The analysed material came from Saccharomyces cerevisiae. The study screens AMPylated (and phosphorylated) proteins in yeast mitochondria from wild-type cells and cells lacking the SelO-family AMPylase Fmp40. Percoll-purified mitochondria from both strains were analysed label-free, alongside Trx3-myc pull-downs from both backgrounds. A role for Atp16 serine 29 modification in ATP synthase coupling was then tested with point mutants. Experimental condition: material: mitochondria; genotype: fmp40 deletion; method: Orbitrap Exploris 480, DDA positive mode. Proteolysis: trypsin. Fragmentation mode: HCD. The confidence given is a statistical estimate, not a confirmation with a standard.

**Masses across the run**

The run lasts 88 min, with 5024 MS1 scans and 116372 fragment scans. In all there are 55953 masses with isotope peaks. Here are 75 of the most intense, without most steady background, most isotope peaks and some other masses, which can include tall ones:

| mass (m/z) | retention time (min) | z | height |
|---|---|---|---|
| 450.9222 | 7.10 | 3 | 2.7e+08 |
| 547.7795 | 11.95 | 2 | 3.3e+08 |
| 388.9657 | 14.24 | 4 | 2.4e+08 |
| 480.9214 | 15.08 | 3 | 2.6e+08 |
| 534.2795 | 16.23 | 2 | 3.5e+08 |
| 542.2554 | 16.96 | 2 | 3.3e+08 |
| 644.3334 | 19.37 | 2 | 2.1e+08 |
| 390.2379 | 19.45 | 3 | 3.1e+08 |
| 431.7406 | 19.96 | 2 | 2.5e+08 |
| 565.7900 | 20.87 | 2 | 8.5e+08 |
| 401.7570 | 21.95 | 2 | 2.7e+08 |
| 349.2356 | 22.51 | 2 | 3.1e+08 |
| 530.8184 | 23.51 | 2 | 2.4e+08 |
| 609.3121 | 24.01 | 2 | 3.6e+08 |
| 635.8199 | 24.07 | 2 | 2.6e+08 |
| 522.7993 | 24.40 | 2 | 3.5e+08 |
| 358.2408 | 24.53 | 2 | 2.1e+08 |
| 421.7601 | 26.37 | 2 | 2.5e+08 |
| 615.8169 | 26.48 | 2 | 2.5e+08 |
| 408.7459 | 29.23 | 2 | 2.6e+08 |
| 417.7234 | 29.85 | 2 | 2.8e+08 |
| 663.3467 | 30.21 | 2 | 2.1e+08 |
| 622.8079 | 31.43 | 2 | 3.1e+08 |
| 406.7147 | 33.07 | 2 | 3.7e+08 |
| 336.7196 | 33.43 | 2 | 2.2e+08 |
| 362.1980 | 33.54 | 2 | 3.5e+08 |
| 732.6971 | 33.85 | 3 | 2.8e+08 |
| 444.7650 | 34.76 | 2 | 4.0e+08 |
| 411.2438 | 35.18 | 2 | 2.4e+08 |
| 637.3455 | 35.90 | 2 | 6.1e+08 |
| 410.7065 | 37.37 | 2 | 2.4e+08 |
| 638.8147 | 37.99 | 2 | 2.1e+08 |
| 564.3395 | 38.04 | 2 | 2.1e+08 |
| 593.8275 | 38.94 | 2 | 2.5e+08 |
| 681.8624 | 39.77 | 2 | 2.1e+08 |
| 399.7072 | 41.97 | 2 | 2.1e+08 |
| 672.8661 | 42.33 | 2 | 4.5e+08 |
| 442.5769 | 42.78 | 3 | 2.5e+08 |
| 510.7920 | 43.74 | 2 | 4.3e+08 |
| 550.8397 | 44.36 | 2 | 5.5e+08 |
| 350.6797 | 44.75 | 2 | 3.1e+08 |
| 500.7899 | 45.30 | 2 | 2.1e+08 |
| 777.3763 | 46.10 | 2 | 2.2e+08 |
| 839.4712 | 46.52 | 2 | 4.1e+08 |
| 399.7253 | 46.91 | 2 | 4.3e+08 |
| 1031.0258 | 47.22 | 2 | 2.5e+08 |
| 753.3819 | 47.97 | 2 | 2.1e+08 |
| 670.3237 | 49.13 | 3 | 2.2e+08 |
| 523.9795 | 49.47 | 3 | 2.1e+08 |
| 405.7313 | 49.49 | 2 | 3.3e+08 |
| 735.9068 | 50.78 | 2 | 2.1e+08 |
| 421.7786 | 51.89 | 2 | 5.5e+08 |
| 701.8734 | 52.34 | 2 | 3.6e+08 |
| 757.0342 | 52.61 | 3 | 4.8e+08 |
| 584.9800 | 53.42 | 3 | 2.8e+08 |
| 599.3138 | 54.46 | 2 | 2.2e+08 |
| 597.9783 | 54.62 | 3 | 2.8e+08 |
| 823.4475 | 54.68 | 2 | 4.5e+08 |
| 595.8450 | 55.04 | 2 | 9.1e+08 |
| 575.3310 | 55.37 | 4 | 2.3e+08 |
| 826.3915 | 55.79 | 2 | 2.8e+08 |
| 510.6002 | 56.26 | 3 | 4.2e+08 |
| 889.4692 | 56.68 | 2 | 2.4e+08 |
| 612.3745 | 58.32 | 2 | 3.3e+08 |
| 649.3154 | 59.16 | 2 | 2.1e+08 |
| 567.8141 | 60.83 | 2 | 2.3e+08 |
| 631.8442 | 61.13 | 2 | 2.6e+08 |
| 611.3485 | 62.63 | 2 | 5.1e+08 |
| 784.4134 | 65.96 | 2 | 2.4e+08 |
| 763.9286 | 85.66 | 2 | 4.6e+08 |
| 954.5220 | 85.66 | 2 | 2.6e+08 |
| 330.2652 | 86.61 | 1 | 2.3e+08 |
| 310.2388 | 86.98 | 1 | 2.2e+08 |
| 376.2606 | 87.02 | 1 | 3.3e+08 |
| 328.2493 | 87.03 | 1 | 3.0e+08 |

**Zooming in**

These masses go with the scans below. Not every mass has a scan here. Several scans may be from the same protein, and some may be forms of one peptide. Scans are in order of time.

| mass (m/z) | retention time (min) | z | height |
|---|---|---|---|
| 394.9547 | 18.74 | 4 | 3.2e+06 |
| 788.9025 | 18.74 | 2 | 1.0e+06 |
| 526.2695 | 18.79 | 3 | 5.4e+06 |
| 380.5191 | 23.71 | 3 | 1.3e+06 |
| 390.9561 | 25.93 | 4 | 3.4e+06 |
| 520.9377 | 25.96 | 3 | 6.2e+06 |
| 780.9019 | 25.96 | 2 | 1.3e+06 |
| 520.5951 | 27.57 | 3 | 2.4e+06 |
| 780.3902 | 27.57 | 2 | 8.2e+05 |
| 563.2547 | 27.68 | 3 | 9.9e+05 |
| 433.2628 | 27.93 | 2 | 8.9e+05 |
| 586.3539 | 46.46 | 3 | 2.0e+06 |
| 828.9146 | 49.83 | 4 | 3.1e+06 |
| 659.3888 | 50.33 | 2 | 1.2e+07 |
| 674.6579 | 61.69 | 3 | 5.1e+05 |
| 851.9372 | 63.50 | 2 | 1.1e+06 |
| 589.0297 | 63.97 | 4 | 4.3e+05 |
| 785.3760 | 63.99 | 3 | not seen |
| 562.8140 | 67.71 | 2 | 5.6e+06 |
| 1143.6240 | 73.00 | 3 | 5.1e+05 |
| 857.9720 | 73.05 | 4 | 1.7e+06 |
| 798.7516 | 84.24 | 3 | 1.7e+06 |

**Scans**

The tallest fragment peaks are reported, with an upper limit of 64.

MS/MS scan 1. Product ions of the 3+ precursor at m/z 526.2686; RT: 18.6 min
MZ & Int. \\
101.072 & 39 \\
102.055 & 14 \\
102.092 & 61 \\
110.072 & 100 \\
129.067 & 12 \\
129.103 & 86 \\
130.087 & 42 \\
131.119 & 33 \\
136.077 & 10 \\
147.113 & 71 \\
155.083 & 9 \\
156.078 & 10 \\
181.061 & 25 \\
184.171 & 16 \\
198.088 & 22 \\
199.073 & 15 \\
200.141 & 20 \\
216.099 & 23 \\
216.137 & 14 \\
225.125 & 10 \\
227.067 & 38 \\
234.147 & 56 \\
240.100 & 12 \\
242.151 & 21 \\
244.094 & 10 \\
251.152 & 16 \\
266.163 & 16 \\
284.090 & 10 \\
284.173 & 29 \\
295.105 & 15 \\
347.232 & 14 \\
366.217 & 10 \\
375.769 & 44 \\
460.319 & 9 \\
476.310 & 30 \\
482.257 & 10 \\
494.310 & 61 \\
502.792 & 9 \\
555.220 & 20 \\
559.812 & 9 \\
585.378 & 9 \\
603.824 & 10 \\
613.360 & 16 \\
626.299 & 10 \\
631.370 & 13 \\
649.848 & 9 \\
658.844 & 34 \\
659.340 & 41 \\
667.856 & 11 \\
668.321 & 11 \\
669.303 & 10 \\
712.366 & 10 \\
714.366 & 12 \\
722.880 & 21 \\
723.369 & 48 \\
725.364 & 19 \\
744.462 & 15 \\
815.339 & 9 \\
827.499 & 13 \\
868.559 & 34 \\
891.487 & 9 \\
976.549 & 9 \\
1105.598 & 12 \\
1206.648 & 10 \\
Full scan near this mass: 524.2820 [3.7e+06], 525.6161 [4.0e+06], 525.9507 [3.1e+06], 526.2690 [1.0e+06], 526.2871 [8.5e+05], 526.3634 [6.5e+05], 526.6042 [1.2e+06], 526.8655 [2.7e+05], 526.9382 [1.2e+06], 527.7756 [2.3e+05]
Proposed peptides:
1) QDGGTNLM(+15.99)LHPLHK, 0.99
Peaks accounted for:
  101.072 a1+
  110.072 imm(H)
  129.103 y1-H2O+
  130.087 y1-NH3+
  147.113 y1+
  216.099 a2+
  227.067 b2-NH3+
  244.094 b2+
  266.163 y2-H2O+
  284.090 b3-NH3+
  284.173 y2+
  494.310 y4+
  502.792 y8++
  555.220 b6-H2O+
  559.812 y9++
  631.370 y5+
  658.844 y12-NH3++
  659.340 y12-NH3++ 13C
  744.462 y6+
  815.339 b8-H2O+
  891.487 y7+

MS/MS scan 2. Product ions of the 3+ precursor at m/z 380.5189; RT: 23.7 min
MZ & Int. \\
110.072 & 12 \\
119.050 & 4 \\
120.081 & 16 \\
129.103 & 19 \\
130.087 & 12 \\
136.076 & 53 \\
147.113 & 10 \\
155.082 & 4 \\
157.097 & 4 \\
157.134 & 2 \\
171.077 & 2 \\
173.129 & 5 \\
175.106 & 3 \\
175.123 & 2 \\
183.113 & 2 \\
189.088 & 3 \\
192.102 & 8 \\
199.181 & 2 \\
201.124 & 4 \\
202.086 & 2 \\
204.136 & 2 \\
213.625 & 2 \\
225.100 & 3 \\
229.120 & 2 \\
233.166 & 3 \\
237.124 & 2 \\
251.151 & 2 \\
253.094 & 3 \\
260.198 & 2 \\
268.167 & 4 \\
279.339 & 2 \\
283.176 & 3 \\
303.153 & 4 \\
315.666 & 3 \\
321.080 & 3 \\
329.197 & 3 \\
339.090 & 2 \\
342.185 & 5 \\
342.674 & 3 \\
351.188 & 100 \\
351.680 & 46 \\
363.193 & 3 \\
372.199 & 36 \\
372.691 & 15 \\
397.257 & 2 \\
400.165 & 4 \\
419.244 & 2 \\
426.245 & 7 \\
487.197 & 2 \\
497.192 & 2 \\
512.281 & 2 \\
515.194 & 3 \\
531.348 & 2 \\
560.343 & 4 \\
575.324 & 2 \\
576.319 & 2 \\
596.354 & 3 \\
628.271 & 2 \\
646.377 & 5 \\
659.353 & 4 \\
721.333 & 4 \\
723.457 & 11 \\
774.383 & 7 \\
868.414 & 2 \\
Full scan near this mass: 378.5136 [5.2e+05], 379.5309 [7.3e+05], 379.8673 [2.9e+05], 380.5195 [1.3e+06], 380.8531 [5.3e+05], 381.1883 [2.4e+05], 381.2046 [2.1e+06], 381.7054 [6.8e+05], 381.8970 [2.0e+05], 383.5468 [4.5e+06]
Proposed peptides:
1) YTTDFDHIK, 0.99
Peaks accounted for:
  110.072 imm(H)
  120.081 imm(F)
  129.103 y1-H2O+
  130.087 y1-NH3+
  136.076 imm(Y)
  147.113 y1+
  237.124 a2+
  260.198 y2+
  397.257 y3+
  400.165 internal FDH
  512.281 y4+
  515.194 internal DFDH
  628.271 b5+
  659.353 y5+
  774.383 y6+

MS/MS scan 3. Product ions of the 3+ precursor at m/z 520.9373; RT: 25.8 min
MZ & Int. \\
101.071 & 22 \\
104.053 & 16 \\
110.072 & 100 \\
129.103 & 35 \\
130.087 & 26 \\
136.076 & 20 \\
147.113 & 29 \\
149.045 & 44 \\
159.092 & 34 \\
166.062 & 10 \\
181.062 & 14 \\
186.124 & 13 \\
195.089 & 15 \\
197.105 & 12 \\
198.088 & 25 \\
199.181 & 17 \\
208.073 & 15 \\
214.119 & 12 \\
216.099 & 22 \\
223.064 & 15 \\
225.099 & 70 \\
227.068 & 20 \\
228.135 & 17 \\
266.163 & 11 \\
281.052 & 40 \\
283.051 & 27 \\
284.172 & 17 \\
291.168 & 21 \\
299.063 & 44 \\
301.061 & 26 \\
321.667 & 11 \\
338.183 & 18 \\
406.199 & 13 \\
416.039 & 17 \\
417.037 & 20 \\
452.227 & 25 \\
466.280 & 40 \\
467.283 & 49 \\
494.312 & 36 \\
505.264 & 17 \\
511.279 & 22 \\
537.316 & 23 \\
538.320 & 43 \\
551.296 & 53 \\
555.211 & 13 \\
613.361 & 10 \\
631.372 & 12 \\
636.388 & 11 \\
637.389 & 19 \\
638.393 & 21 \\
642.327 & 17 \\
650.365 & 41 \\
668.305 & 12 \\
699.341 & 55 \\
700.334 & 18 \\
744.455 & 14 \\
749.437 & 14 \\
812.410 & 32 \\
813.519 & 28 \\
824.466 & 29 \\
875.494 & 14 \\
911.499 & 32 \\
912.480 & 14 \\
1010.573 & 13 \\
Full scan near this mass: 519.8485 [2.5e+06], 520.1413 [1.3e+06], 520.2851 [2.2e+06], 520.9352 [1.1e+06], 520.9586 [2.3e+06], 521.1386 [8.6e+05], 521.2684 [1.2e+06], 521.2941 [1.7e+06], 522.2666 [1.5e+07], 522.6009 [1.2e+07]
Relative to scan 1, this peptide measures about 15.99 Da lighter. Recurring here: scan 1's y1+, y2+, y4+, y5+ and y6+. Shifted by that mass: scan 1's y7+ to 875.494.
Proposed peptides:
1) QDGGTNLMLHPLHK, 0.90
Peaks accounted for:
  101.071 a1+
  104.053 imm(M)
  110.072 imm(H)
  129.103 y1-H2O+
  130.087 y1-NH3+
  147.113 y1+
  216.099 a2+
  227.068 b2-NH3+
  266.163 y2-H2O+
  284.172 y2+
  494.312 y4+
  555.211 b6-H2O+
  631.372 y5+
  650.365 y12-H2O++
  668.305 b7-H2O+
  699.341 b13-NH3++
  744.455 y6+
  875.494 y7+

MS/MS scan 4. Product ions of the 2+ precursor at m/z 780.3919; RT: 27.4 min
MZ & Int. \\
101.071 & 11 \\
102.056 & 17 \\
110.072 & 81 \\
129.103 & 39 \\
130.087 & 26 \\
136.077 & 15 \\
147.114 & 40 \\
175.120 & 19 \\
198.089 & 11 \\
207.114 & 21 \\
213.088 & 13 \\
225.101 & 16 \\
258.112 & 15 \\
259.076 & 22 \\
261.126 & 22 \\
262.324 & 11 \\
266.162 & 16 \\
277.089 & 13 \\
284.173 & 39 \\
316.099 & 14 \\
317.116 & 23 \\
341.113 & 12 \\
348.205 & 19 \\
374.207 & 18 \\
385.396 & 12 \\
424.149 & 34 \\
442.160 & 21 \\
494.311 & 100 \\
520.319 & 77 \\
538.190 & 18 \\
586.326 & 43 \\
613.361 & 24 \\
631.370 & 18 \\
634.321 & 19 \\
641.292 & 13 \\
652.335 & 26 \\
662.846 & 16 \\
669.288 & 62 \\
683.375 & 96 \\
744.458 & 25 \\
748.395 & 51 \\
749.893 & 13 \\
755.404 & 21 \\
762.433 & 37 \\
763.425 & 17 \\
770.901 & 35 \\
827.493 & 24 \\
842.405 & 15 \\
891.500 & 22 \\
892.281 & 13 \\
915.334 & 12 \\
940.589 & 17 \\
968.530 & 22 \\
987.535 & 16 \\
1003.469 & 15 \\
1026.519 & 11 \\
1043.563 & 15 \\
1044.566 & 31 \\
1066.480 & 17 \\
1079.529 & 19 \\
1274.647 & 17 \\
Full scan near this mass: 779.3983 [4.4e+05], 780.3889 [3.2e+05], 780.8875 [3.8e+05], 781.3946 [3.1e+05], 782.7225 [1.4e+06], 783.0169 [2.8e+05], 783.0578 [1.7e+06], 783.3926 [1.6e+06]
Against scan 1, the neutral mass is about 17.01 Da lighter. Recurring here: scan 1's y1+, y2+, y4+, y5+, y6+ and y7+.
Proposed peptides:
1) (-17.03)-QDGGTNLM(+15.99)LHPLHK, 0.99
Peaks accounted for:
  101.071 imm(Q)
  110.072 imm(H)
  129.103 y1-H2O+
  130.087 y1-NH3+
  147.114 y1+
  266.162 y2-H2O+
  284.173 y2+
  341.113 b4+
  348.205 internal LHP
  424.149 b5-H2O+
  442.160 b5+
  494.311 y4+
  538.190 b6-H2O+
  631.370 y5+
  641.292 a7+
  669.288 b7+
  744.458 y6+
  748.395 parent-CH4SO++
  827.493 y7-CH4SO+
  891.500 y7+
  1066.480 b10+

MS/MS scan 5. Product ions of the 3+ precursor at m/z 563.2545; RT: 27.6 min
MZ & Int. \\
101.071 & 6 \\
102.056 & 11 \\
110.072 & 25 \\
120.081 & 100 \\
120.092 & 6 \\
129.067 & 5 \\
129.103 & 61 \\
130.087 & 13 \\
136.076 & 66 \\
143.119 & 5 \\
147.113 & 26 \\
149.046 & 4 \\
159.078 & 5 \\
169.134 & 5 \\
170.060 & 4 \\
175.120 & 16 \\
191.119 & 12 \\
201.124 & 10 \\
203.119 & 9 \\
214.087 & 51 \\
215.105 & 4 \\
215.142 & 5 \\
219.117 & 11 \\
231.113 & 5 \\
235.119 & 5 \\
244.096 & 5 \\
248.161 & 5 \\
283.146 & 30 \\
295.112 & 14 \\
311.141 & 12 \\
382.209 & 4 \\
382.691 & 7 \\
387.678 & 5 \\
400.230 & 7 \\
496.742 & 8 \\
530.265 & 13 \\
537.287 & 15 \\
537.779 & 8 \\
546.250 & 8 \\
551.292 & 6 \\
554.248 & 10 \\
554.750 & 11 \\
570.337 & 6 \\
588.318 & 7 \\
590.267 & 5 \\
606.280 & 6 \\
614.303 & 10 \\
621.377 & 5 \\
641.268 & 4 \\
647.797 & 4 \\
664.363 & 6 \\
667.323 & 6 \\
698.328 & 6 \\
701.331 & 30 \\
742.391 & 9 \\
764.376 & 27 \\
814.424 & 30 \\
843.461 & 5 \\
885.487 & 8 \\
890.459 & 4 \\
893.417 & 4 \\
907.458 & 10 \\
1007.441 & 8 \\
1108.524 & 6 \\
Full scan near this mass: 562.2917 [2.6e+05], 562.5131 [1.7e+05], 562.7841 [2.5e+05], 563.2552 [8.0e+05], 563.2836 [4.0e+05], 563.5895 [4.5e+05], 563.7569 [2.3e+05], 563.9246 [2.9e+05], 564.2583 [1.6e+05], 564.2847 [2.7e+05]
Proposed peptides:
1) FM(+15.99)VDATNEPHYGYK, 0.99
Peaks accounted for:
  102.056 imm(E)
  110.072 imm(H)
  120.081 imm(F)
  129.103 y1-H2O+
  130.087 y1-NH3+
  136.076 imm(Y)
  147.113 y1+
  215.105 internal VD
  231.113 b2-CH4SO+
  235.119 internal PH
  244.096 internal NE
  295.112 b2+
  382.691 y6++
  530.265 y4+
  546.250 y9-NH3++
  554.750 y9++
  647.797 y11++
  667.323 y5+
  764.376 y6+
  893.417 y7+
  1108.524 y9+

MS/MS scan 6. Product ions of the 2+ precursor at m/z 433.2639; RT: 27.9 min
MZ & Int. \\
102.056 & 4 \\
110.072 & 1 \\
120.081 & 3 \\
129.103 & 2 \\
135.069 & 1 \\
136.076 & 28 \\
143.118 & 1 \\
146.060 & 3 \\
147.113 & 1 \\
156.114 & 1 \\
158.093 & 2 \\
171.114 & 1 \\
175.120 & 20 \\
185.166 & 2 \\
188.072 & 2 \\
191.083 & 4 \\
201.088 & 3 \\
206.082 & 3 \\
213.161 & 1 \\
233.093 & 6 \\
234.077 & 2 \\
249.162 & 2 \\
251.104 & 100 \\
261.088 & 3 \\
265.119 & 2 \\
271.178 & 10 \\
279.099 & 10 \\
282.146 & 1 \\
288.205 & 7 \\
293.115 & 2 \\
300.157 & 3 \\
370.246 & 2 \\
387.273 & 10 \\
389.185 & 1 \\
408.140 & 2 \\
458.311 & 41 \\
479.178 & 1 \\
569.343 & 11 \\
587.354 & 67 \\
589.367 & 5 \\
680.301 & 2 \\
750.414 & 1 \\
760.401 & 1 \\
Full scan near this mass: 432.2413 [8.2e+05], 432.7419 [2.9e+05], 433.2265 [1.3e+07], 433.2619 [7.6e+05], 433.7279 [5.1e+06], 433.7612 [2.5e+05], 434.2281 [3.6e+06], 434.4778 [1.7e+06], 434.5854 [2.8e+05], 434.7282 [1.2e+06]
Proposed peptides:
1) LYTTVIR, 0.95
Peaks accounted for:
  136.076 imm(Y)
  158.093 y1-NH3+
  175.120 y1+
  249.162 a2+
  271.178 y2-NH3+
  288.205 y2+
  370.246 y3-NH3+
  387.273 y3+
  589.367 y5+

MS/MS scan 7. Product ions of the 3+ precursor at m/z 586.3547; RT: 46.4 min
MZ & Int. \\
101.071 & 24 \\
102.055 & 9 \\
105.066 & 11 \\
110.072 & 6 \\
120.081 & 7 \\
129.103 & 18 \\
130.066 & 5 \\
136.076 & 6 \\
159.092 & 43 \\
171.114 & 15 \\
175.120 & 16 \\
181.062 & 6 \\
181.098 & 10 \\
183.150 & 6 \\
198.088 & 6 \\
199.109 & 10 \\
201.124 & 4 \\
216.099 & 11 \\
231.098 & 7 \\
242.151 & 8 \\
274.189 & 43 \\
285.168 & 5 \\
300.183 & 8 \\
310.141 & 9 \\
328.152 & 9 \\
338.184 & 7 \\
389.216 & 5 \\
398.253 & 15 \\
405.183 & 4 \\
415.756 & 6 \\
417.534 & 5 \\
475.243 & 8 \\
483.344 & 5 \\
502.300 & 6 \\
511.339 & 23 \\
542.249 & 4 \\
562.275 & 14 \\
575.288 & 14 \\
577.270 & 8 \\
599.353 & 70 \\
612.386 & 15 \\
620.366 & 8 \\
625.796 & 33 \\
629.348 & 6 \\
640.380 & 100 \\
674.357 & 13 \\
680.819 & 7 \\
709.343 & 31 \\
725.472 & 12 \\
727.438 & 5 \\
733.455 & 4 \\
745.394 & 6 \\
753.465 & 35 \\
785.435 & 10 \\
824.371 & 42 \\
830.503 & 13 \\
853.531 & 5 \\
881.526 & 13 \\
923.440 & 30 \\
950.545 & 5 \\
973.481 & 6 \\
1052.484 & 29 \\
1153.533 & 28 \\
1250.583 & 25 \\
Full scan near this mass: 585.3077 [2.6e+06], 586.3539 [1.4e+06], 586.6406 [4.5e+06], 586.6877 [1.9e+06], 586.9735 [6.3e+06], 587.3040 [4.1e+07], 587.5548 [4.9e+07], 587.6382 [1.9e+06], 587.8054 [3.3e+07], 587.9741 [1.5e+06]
Proposed peptides:
1) LKPTSSIVTPLSSSLVK, 0.75
Peaks accounted for:
  129.103 y1-H2O+
  415.756 y8++
  620.366 y6+
  727.438 b7+
  733.455 y7+
  830.503 y8+

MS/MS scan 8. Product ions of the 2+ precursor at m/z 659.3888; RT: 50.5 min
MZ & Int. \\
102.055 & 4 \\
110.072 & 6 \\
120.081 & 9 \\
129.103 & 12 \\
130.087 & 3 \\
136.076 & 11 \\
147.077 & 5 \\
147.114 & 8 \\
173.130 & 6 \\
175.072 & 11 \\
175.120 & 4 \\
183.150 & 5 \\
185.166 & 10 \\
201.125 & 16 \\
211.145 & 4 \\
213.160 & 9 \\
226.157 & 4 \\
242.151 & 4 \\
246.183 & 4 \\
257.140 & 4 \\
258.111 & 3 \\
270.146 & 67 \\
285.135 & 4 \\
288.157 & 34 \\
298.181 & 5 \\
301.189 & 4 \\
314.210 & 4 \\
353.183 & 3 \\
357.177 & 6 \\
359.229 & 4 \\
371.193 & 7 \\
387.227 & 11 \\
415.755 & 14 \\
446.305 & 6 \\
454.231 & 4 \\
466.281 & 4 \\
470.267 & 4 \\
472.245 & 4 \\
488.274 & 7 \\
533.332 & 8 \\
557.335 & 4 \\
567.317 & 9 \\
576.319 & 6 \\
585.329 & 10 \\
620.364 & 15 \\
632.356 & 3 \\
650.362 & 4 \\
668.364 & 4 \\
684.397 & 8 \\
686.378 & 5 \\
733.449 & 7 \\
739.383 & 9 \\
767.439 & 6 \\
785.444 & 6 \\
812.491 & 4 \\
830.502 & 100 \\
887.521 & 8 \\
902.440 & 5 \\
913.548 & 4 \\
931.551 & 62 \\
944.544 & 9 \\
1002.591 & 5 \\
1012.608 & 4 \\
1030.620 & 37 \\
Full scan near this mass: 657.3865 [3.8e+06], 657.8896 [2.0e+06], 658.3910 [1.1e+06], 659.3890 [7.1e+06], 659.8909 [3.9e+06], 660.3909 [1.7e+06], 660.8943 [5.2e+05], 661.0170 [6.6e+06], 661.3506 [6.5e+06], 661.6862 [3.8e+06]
Proposed peptides:
1) SSIVTPLSSSLVK, 0.99
Peaks accounted for:
  129.103 y1-H2O+
  130.087 y1-NH3+
  147.077 a2+
  147.114 y1+
  173.130 internal SI-CO
  175.072 b2+
  183.150 internal PL-CO
  185.166 internal IV-CO
  201.125 internal SI
  211.145 internal PL
  213.160 internal IV
  246.183 y2+
  270.146 b3-H2O+
  288.157 b3+
  298.181 internal VTP
  314.210 internal IVT
  359.229 a4+
  387.227 b4+
  415.755 y8++
  446.305 y4+
  466.281 y9++
  470.267 b5-H2O+
  472.245 internal PLSSS
  488.274 b5+
  533.332 y5+
  557.335 a6+
  567.317 b6-H2O+
  585.329 b6+
  620.364 y6+
  733.449 y7+
  767.439 b8-H2O+
  785.444 b8+
  812.491 y8-H2O+
  830.502 y8+
  913.548 y9-H2O+
  931.551 y9+
  1012.608 y10-H2O+
  1030.620 y10+

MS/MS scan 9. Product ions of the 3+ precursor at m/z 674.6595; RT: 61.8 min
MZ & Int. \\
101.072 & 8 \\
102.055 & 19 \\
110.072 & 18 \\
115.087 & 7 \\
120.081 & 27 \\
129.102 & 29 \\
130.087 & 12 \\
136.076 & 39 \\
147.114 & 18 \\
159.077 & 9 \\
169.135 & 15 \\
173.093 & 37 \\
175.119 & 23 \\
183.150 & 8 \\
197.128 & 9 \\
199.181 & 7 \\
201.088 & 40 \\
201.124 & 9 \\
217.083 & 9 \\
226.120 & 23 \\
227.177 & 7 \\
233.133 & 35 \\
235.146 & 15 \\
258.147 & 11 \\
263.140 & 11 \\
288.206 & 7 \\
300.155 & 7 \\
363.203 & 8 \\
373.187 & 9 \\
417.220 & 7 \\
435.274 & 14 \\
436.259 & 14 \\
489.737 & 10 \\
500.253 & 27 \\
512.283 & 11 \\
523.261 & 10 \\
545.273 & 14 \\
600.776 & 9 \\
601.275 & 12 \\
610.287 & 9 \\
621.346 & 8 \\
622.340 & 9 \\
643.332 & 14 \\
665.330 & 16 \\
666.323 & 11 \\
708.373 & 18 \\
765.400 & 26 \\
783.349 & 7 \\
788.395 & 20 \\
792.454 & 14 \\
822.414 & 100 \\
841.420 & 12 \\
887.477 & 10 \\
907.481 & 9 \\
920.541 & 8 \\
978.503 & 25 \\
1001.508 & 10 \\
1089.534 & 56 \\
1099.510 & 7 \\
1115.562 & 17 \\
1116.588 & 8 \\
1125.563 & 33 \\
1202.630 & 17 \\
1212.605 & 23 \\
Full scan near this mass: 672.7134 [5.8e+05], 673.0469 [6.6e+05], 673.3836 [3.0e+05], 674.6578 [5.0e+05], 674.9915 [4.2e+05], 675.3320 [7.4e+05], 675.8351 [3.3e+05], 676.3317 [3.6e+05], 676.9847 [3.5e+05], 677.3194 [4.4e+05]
Proposed peptides:
1) AEVYESEVNNVFEHLDK, 0.99
Peaks accounted for:
  102.055 imm(E)
  110.072 imm(H)
  120.081 imm(F)
  129.102 y1-H2O+
  130.087 y1-NH3+
  136.076 imm(Y)
  147.114 y1+
  173.093 a2+
  201.088 b2+
  300.155 b3+
  512.283 y4+
  788.395 y6+
  887.477 y7+
  1001.508 y8+
  1115.562 y9+

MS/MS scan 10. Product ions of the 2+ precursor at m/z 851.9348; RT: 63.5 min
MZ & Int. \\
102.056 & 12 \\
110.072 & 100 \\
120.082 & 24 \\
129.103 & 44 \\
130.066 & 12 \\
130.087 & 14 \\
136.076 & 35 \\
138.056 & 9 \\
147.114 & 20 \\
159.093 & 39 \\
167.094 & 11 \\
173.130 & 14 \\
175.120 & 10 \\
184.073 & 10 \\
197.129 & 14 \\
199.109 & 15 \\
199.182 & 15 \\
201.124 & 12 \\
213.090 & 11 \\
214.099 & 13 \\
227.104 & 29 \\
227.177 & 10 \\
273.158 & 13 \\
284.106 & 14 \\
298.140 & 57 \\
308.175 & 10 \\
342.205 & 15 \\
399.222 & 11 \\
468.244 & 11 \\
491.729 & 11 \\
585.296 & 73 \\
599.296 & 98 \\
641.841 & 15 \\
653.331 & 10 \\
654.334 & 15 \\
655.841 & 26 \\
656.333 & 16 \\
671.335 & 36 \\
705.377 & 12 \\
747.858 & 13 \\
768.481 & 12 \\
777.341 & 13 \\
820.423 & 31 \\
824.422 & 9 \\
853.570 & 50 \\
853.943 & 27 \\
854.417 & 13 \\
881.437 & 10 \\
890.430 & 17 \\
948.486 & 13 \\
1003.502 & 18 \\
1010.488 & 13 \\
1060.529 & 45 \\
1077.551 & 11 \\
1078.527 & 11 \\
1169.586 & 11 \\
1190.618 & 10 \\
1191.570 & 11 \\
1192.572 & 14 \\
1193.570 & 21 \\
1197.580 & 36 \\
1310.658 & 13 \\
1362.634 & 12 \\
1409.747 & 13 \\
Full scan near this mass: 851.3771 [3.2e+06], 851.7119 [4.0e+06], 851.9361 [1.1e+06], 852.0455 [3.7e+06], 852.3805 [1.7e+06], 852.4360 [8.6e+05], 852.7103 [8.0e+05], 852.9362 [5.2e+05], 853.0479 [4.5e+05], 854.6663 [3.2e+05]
Proposed peptides: no peptide assigned

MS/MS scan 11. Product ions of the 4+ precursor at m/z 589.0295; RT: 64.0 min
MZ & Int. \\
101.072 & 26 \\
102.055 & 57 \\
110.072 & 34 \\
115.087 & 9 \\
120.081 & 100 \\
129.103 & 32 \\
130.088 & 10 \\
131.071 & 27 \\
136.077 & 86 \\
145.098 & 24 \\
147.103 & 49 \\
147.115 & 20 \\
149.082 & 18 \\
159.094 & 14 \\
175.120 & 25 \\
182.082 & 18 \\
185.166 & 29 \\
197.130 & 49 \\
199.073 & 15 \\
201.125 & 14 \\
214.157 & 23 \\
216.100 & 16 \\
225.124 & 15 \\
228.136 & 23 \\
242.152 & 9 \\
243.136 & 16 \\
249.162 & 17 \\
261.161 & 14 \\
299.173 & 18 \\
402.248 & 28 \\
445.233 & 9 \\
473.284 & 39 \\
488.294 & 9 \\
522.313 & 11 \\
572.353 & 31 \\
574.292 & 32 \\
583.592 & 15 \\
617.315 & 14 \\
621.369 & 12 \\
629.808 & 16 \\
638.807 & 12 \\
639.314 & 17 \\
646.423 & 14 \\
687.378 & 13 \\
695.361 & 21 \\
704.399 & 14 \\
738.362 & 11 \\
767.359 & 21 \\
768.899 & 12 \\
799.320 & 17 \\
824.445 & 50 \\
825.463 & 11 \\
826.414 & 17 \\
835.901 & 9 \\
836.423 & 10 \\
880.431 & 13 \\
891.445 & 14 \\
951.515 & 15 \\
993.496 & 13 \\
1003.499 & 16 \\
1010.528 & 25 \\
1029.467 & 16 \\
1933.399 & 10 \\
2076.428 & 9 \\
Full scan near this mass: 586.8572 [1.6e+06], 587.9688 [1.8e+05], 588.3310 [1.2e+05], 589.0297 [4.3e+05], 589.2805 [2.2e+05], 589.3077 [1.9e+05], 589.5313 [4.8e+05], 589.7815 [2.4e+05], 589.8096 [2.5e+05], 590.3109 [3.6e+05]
Proposed peptides:
1) QLEDSEDFLEHWHDVAGGIR, 0.99
Peaks accounted for:
  101.072 a1+
  102.055 imm(E)
  110.072 imm(H)
  120.081 imm(F)
  159.094 imm(W)
  175.120 y1+
  214.157 a2+
  225.124 b2-NH3+
  228.136 internal VAG
  242.152 b2+
  243.136 internal LE
  261.161 internal FL
  299.173 internal AGGI
  402.248 y4+
  473.284 y5+
  572.353 y6+
  574.292 y10++
  629.808 y11-H2O++
  638.807 y11++
  639.314 y11++ 13C
  687.378 y7+
  695.361 y12++
  768.899 y13++
  799.320 b7-H2O+
  824.445 y8+
  826.414 y14++
  993.496 y9-NH3+
  1010.528 y9+

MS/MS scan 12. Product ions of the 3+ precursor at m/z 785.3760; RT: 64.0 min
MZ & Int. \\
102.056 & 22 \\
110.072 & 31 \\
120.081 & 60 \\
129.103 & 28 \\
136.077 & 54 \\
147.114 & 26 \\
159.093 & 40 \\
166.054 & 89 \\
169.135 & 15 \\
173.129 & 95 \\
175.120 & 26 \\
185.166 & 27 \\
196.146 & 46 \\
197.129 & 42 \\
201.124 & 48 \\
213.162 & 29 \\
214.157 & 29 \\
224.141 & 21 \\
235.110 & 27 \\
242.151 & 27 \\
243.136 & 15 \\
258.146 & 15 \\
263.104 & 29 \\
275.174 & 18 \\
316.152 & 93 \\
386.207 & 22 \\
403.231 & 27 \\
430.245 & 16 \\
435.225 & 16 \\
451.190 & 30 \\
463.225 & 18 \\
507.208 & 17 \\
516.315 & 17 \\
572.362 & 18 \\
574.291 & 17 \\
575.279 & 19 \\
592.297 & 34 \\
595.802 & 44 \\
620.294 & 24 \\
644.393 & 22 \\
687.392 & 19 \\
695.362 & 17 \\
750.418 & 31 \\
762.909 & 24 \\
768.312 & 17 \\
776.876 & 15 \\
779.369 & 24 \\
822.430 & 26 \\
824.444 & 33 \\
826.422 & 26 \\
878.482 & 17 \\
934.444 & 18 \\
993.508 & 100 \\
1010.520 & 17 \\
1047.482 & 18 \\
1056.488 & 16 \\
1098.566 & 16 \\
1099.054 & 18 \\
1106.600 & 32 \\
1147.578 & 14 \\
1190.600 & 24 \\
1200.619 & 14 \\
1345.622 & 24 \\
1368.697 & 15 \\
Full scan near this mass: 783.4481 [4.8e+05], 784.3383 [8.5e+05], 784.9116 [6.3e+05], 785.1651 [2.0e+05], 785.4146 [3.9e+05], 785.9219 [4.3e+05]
Proposed peptides:
1) QLEDSEDFLEHWHDVAGGIR as its M+1 isotope, 0.90
Peaks accounted for:
  102.056 imm(E)
  110.072 imm(H)
  120.081 imm(F)
  159.093 imm(W)
  175.120 y1+
  214.157 a2+
  224.141 b2-H2O+
  242.151 b2+
  572.362 y6+
  574.291 y10++
  687.392 y7+
  695.362 y12++
  779.369 parent-NH3+++
  824.444 y8+
  826.422 y14++
  934.444 y16++
  993.508 y9-NH3+
  1010.520 y9+
  1047.482 y18-H2O++
  1056.488 y18++
  1147.578 y10+

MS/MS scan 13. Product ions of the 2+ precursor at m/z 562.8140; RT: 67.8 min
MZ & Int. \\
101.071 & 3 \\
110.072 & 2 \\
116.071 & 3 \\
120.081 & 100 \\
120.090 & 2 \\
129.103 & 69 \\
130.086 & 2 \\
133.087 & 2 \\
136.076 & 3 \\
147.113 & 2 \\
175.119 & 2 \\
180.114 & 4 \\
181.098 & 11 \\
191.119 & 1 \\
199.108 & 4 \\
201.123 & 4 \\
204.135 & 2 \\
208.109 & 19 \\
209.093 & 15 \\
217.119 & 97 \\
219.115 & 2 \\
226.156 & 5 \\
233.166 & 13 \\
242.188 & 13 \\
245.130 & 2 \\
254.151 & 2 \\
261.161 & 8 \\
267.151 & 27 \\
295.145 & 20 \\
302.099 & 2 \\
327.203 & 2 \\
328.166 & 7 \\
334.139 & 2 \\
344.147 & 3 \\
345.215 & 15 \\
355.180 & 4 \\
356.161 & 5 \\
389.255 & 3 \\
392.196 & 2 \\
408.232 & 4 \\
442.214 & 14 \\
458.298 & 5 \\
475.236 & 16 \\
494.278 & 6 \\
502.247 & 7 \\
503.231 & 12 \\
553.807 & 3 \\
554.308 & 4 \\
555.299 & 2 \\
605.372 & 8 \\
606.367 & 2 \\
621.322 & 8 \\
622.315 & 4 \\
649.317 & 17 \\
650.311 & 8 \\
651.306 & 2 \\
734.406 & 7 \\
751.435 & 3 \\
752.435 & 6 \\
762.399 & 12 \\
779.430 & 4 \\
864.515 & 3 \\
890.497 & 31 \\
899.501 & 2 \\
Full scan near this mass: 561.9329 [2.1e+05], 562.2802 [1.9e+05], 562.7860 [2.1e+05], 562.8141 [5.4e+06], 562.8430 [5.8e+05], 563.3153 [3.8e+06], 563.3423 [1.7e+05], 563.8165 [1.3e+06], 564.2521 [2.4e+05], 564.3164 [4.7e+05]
Proposed peptides:
1) QPFFFLKPT, 0.99
Peaks accounted for:
  101.071 a1+
  120.081 imm(F)
  199.108 y2-H2O+
  208.109 b2-H2O+
  209.093 b2-NH3+
  217.119 y2+
  226.156 internal KP
  233.166 internal FL-CO
  242.188 internal LK
  245.130 internal PF
  261.161 internal FL
  267.151 internal FF-CO
  295.145 internal FF
  327.203 y3-H2O+
  345.215 y3+
  355.180 b3-H2O+
  356.161 b3-NH3+
  389.255 internal FLK
  392.196 internal PFF
  408.232 internal FFL
  442.214 internal FFF
  458.298 y4+
  494.278 b8-H2O++
  502.247 b4-H2O+
  503.231 b4-NH3+
  553.807 parent-H2O++
  555.299 internal FFFL
  605.372 y5+
  649.317 b5-H2O+
  752.435 y6+
  762.399 b6-H2O+
  890.497 b7-H2O+
  899.501 y7+

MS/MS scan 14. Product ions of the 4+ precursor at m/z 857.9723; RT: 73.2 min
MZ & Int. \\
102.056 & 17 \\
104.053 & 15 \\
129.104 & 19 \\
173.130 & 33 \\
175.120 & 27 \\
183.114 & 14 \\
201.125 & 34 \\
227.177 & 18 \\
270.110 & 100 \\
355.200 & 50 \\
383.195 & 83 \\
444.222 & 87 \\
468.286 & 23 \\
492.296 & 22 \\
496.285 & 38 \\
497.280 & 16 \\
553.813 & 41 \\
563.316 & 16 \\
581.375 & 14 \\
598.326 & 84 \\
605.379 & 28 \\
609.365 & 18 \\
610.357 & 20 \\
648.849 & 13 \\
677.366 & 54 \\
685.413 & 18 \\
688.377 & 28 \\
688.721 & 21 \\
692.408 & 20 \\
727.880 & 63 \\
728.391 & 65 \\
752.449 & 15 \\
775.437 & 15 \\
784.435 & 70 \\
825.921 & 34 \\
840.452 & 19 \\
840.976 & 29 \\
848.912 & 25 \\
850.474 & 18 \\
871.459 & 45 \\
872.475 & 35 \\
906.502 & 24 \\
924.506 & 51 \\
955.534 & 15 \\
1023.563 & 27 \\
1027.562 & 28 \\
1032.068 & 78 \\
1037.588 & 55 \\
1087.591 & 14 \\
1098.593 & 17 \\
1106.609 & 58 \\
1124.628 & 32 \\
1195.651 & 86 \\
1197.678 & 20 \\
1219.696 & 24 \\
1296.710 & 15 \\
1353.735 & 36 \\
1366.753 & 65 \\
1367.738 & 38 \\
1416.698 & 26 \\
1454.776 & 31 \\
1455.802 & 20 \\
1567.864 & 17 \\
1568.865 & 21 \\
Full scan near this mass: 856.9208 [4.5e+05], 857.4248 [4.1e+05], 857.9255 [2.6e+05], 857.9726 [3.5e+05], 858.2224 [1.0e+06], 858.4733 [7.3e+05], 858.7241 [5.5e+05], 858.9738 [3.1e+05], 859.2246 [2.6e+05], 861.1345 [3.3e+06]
Proposed peptides:
1) ILQHISTMISLEPGDIILTGTPAGVGELKPGDR, 0.99
Peaks accounted for:
  102.056 imm(E)
  104.053 imm(M)
  173.130 internal IS-CO
  175.120 y1+
  183.114 internal IS-H2O
  201.125 internal IS
  227.177 b2+
  270.110 internal PGD
  383.195 internal PGDI
  444.222 y4+
  468.286 internal ELKP
  492.296 b4+
  553.813 b10-H2O++
  598.326 y12++
  605.379 b5+
  609.365 internal PGDIIL
  610.357 b11-H2O++
  648.849 y13++
  677.366 y14++
  685.413 y6+
  688.377 y21+++
  692.408 b6+
  727.880 y15++
  775.437 b7-H2O+
  784.435 y16++
  840.976 y17++
  871.459 y8+
  906.502 b8-H2O+
  924.506 b8+
  1023.563 y21-NH3++
  1027.562 y10+
  1032.068 y21++
  1037.588 b9+
  1087.591 y22-H2O++
  1098.593 y11+
  1106.609 b10-H2O+
  1124.628 b10+
  1195.651 y12+
  1219.696 b11-H2O+
  1296.710 y13+
  1353.735 y14+
  1366.753 b12+
  1454.776 y15+
  1567.864 y16+
  1568.865 y16+ 13C

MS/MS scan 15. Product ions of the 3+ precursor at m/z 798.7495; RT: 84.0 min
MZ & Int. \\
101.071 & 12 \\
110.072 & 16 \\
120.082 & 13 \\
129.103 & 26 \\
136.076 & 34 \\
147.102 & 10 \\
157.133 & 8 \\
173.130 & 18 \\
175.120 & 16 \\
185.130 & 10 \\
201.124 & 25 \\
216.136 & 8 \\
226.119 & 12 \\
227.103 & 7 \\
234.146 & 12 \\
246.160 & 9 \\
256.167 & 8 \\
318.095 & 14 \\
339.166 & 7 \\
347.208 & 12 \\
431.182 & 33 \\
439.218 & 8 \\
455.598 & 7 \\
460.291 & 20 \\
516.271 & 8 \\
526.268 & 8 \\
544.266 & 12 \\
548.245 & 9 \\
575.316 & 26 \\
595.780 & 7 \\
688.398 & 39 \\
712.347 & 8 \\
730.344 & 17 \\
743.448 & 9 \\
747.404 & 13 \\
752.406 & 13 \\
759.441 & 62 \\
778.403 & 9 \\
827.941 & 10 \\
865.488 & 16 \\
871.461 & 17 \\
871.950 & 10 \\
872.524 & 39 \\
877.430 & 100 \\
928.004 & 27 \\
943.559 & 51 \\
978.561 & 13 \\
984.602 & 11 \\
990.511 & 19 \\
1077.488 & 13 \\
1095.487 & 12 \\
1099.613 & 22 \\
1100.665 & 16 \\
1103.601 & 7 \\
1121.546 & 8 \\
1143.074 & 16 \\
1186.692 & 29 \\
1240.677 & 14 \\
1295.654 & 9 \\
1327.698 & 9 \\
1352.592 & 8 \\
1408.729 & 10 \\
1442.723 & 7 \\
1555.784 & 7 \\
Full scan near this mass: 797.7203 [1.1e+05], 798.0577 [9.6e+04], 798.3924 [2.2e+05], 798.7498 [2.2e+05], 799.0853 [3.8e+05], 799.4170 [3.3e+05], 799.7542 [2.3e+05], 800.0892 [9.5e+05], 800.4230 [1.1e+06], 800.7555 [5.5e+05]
Proposed peptides:
1) M(+15.99)KPEEVYDSISGVALALDLTAR, 0.99
Peaks accounted for:
  136.076 imm(Y)
  175.120 y1+
  246.160 y2+
  256.167 internal ALA
  347.208 y3+
  460.291 y4+
  548.245 b9++
  575.316 y5+
  595.780 b10-H2O++
  688.398 y6+
  712.347 b6-H2O+
  730.344 b6+
  759.441 y7+
  872.524 y8+
  943.559 y9+
  1095.487 b9+
  1186.692 y12+
  1352.592 b12+

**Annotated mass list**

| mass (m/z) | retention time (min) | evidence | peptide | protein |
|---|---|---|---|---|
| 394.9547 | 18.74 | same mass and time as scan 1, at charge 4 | QDGGTNLM(+15.99)LHPLHK | FMP41 |
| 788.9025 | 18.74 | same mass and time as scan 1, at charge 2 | QDGGTNLM(+15.99)LHPLHK | FMP41 |
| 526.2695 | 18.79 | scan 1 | QDGGTNLM(+15.99)LHPLHK | FMP41 |
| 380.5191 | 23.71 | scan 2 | YTTDFDHIK | ECM4 |
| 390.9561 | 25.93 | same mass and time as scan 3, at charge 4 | QDGGTNLMLHPLHK | FMP41 |
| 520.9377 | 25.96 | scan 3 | QDGGTNLMLHPLHK | FMP41 |
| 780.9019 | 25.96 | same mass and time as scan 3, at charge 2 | QDGGTNLMLHPLHK | FMP41 |
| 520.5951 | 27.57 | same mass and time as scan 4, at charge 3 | (-17.03)-QDGGTNLM(+15.99)LHPLHK | FMP41 |
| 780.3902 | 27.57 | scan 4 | (-17.03)-QDGGTNLM(+15.99)LHPLHK | FMP41 |
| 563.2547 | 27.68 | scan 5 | FM(+15.99)VDATNEPHYGYK | ECM4 |
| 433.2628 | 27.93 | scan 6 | LYTTVIR | ECM4 |
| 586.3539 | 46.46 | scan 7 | LKPTSSIVTPLSSSLVK (uncertain) | FMP41, if the peptide is right |
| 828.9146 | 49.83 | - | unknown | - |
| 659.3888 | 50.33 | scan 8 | SSIVTPLSSSLVK | FMP41 |
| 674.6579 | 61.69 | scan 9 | AEVYESEVNNVFEHLDK | ECM4 |
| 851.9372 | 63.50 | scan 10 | unknown | - |
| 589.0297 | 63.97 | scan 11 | QLEDSEDFLEHWHDVAGGIR | ECM4 |
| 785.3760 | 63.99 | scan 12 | QLEDSEDFLEHWHDVAGGIR as its M+1 isotope | ECM4 |
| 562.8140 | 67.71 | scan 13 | QPFFFLKPT | FMP41 |
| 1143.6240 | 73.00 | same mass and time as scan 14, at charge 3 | ILQHISTMISLEPGDIILTGTPAGVGELKPGDR | FMP41 |
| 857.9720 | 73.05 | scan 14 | ILQHISTMISLEPGDIILTGTPAGVGELKPGDR | FMP41 |
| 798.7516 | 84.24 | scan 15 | M(+15.99)KPEEVYDSISGVALALDLTAR | FMP41 |

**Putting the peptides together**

- Scans 1, 3, 4, 8, 13, 14 and 15: 5 peptides of Oxaloacetate tautomerase FMP41, mitochondrial (FMP41, P53889). These scans cover residues 33-54, 104-125 and 182-228 of its 259 residues. Scan 7 may belong here too.
- Scans 2, 5, 6, 9, 11 and 12: 5 peptides of Glutathione S-transferase omega-like 2 (ECM4, P36156). These scans cover residues 87-106, 126-139, 232-248, 290-296 and 335-343 of its 370 residues.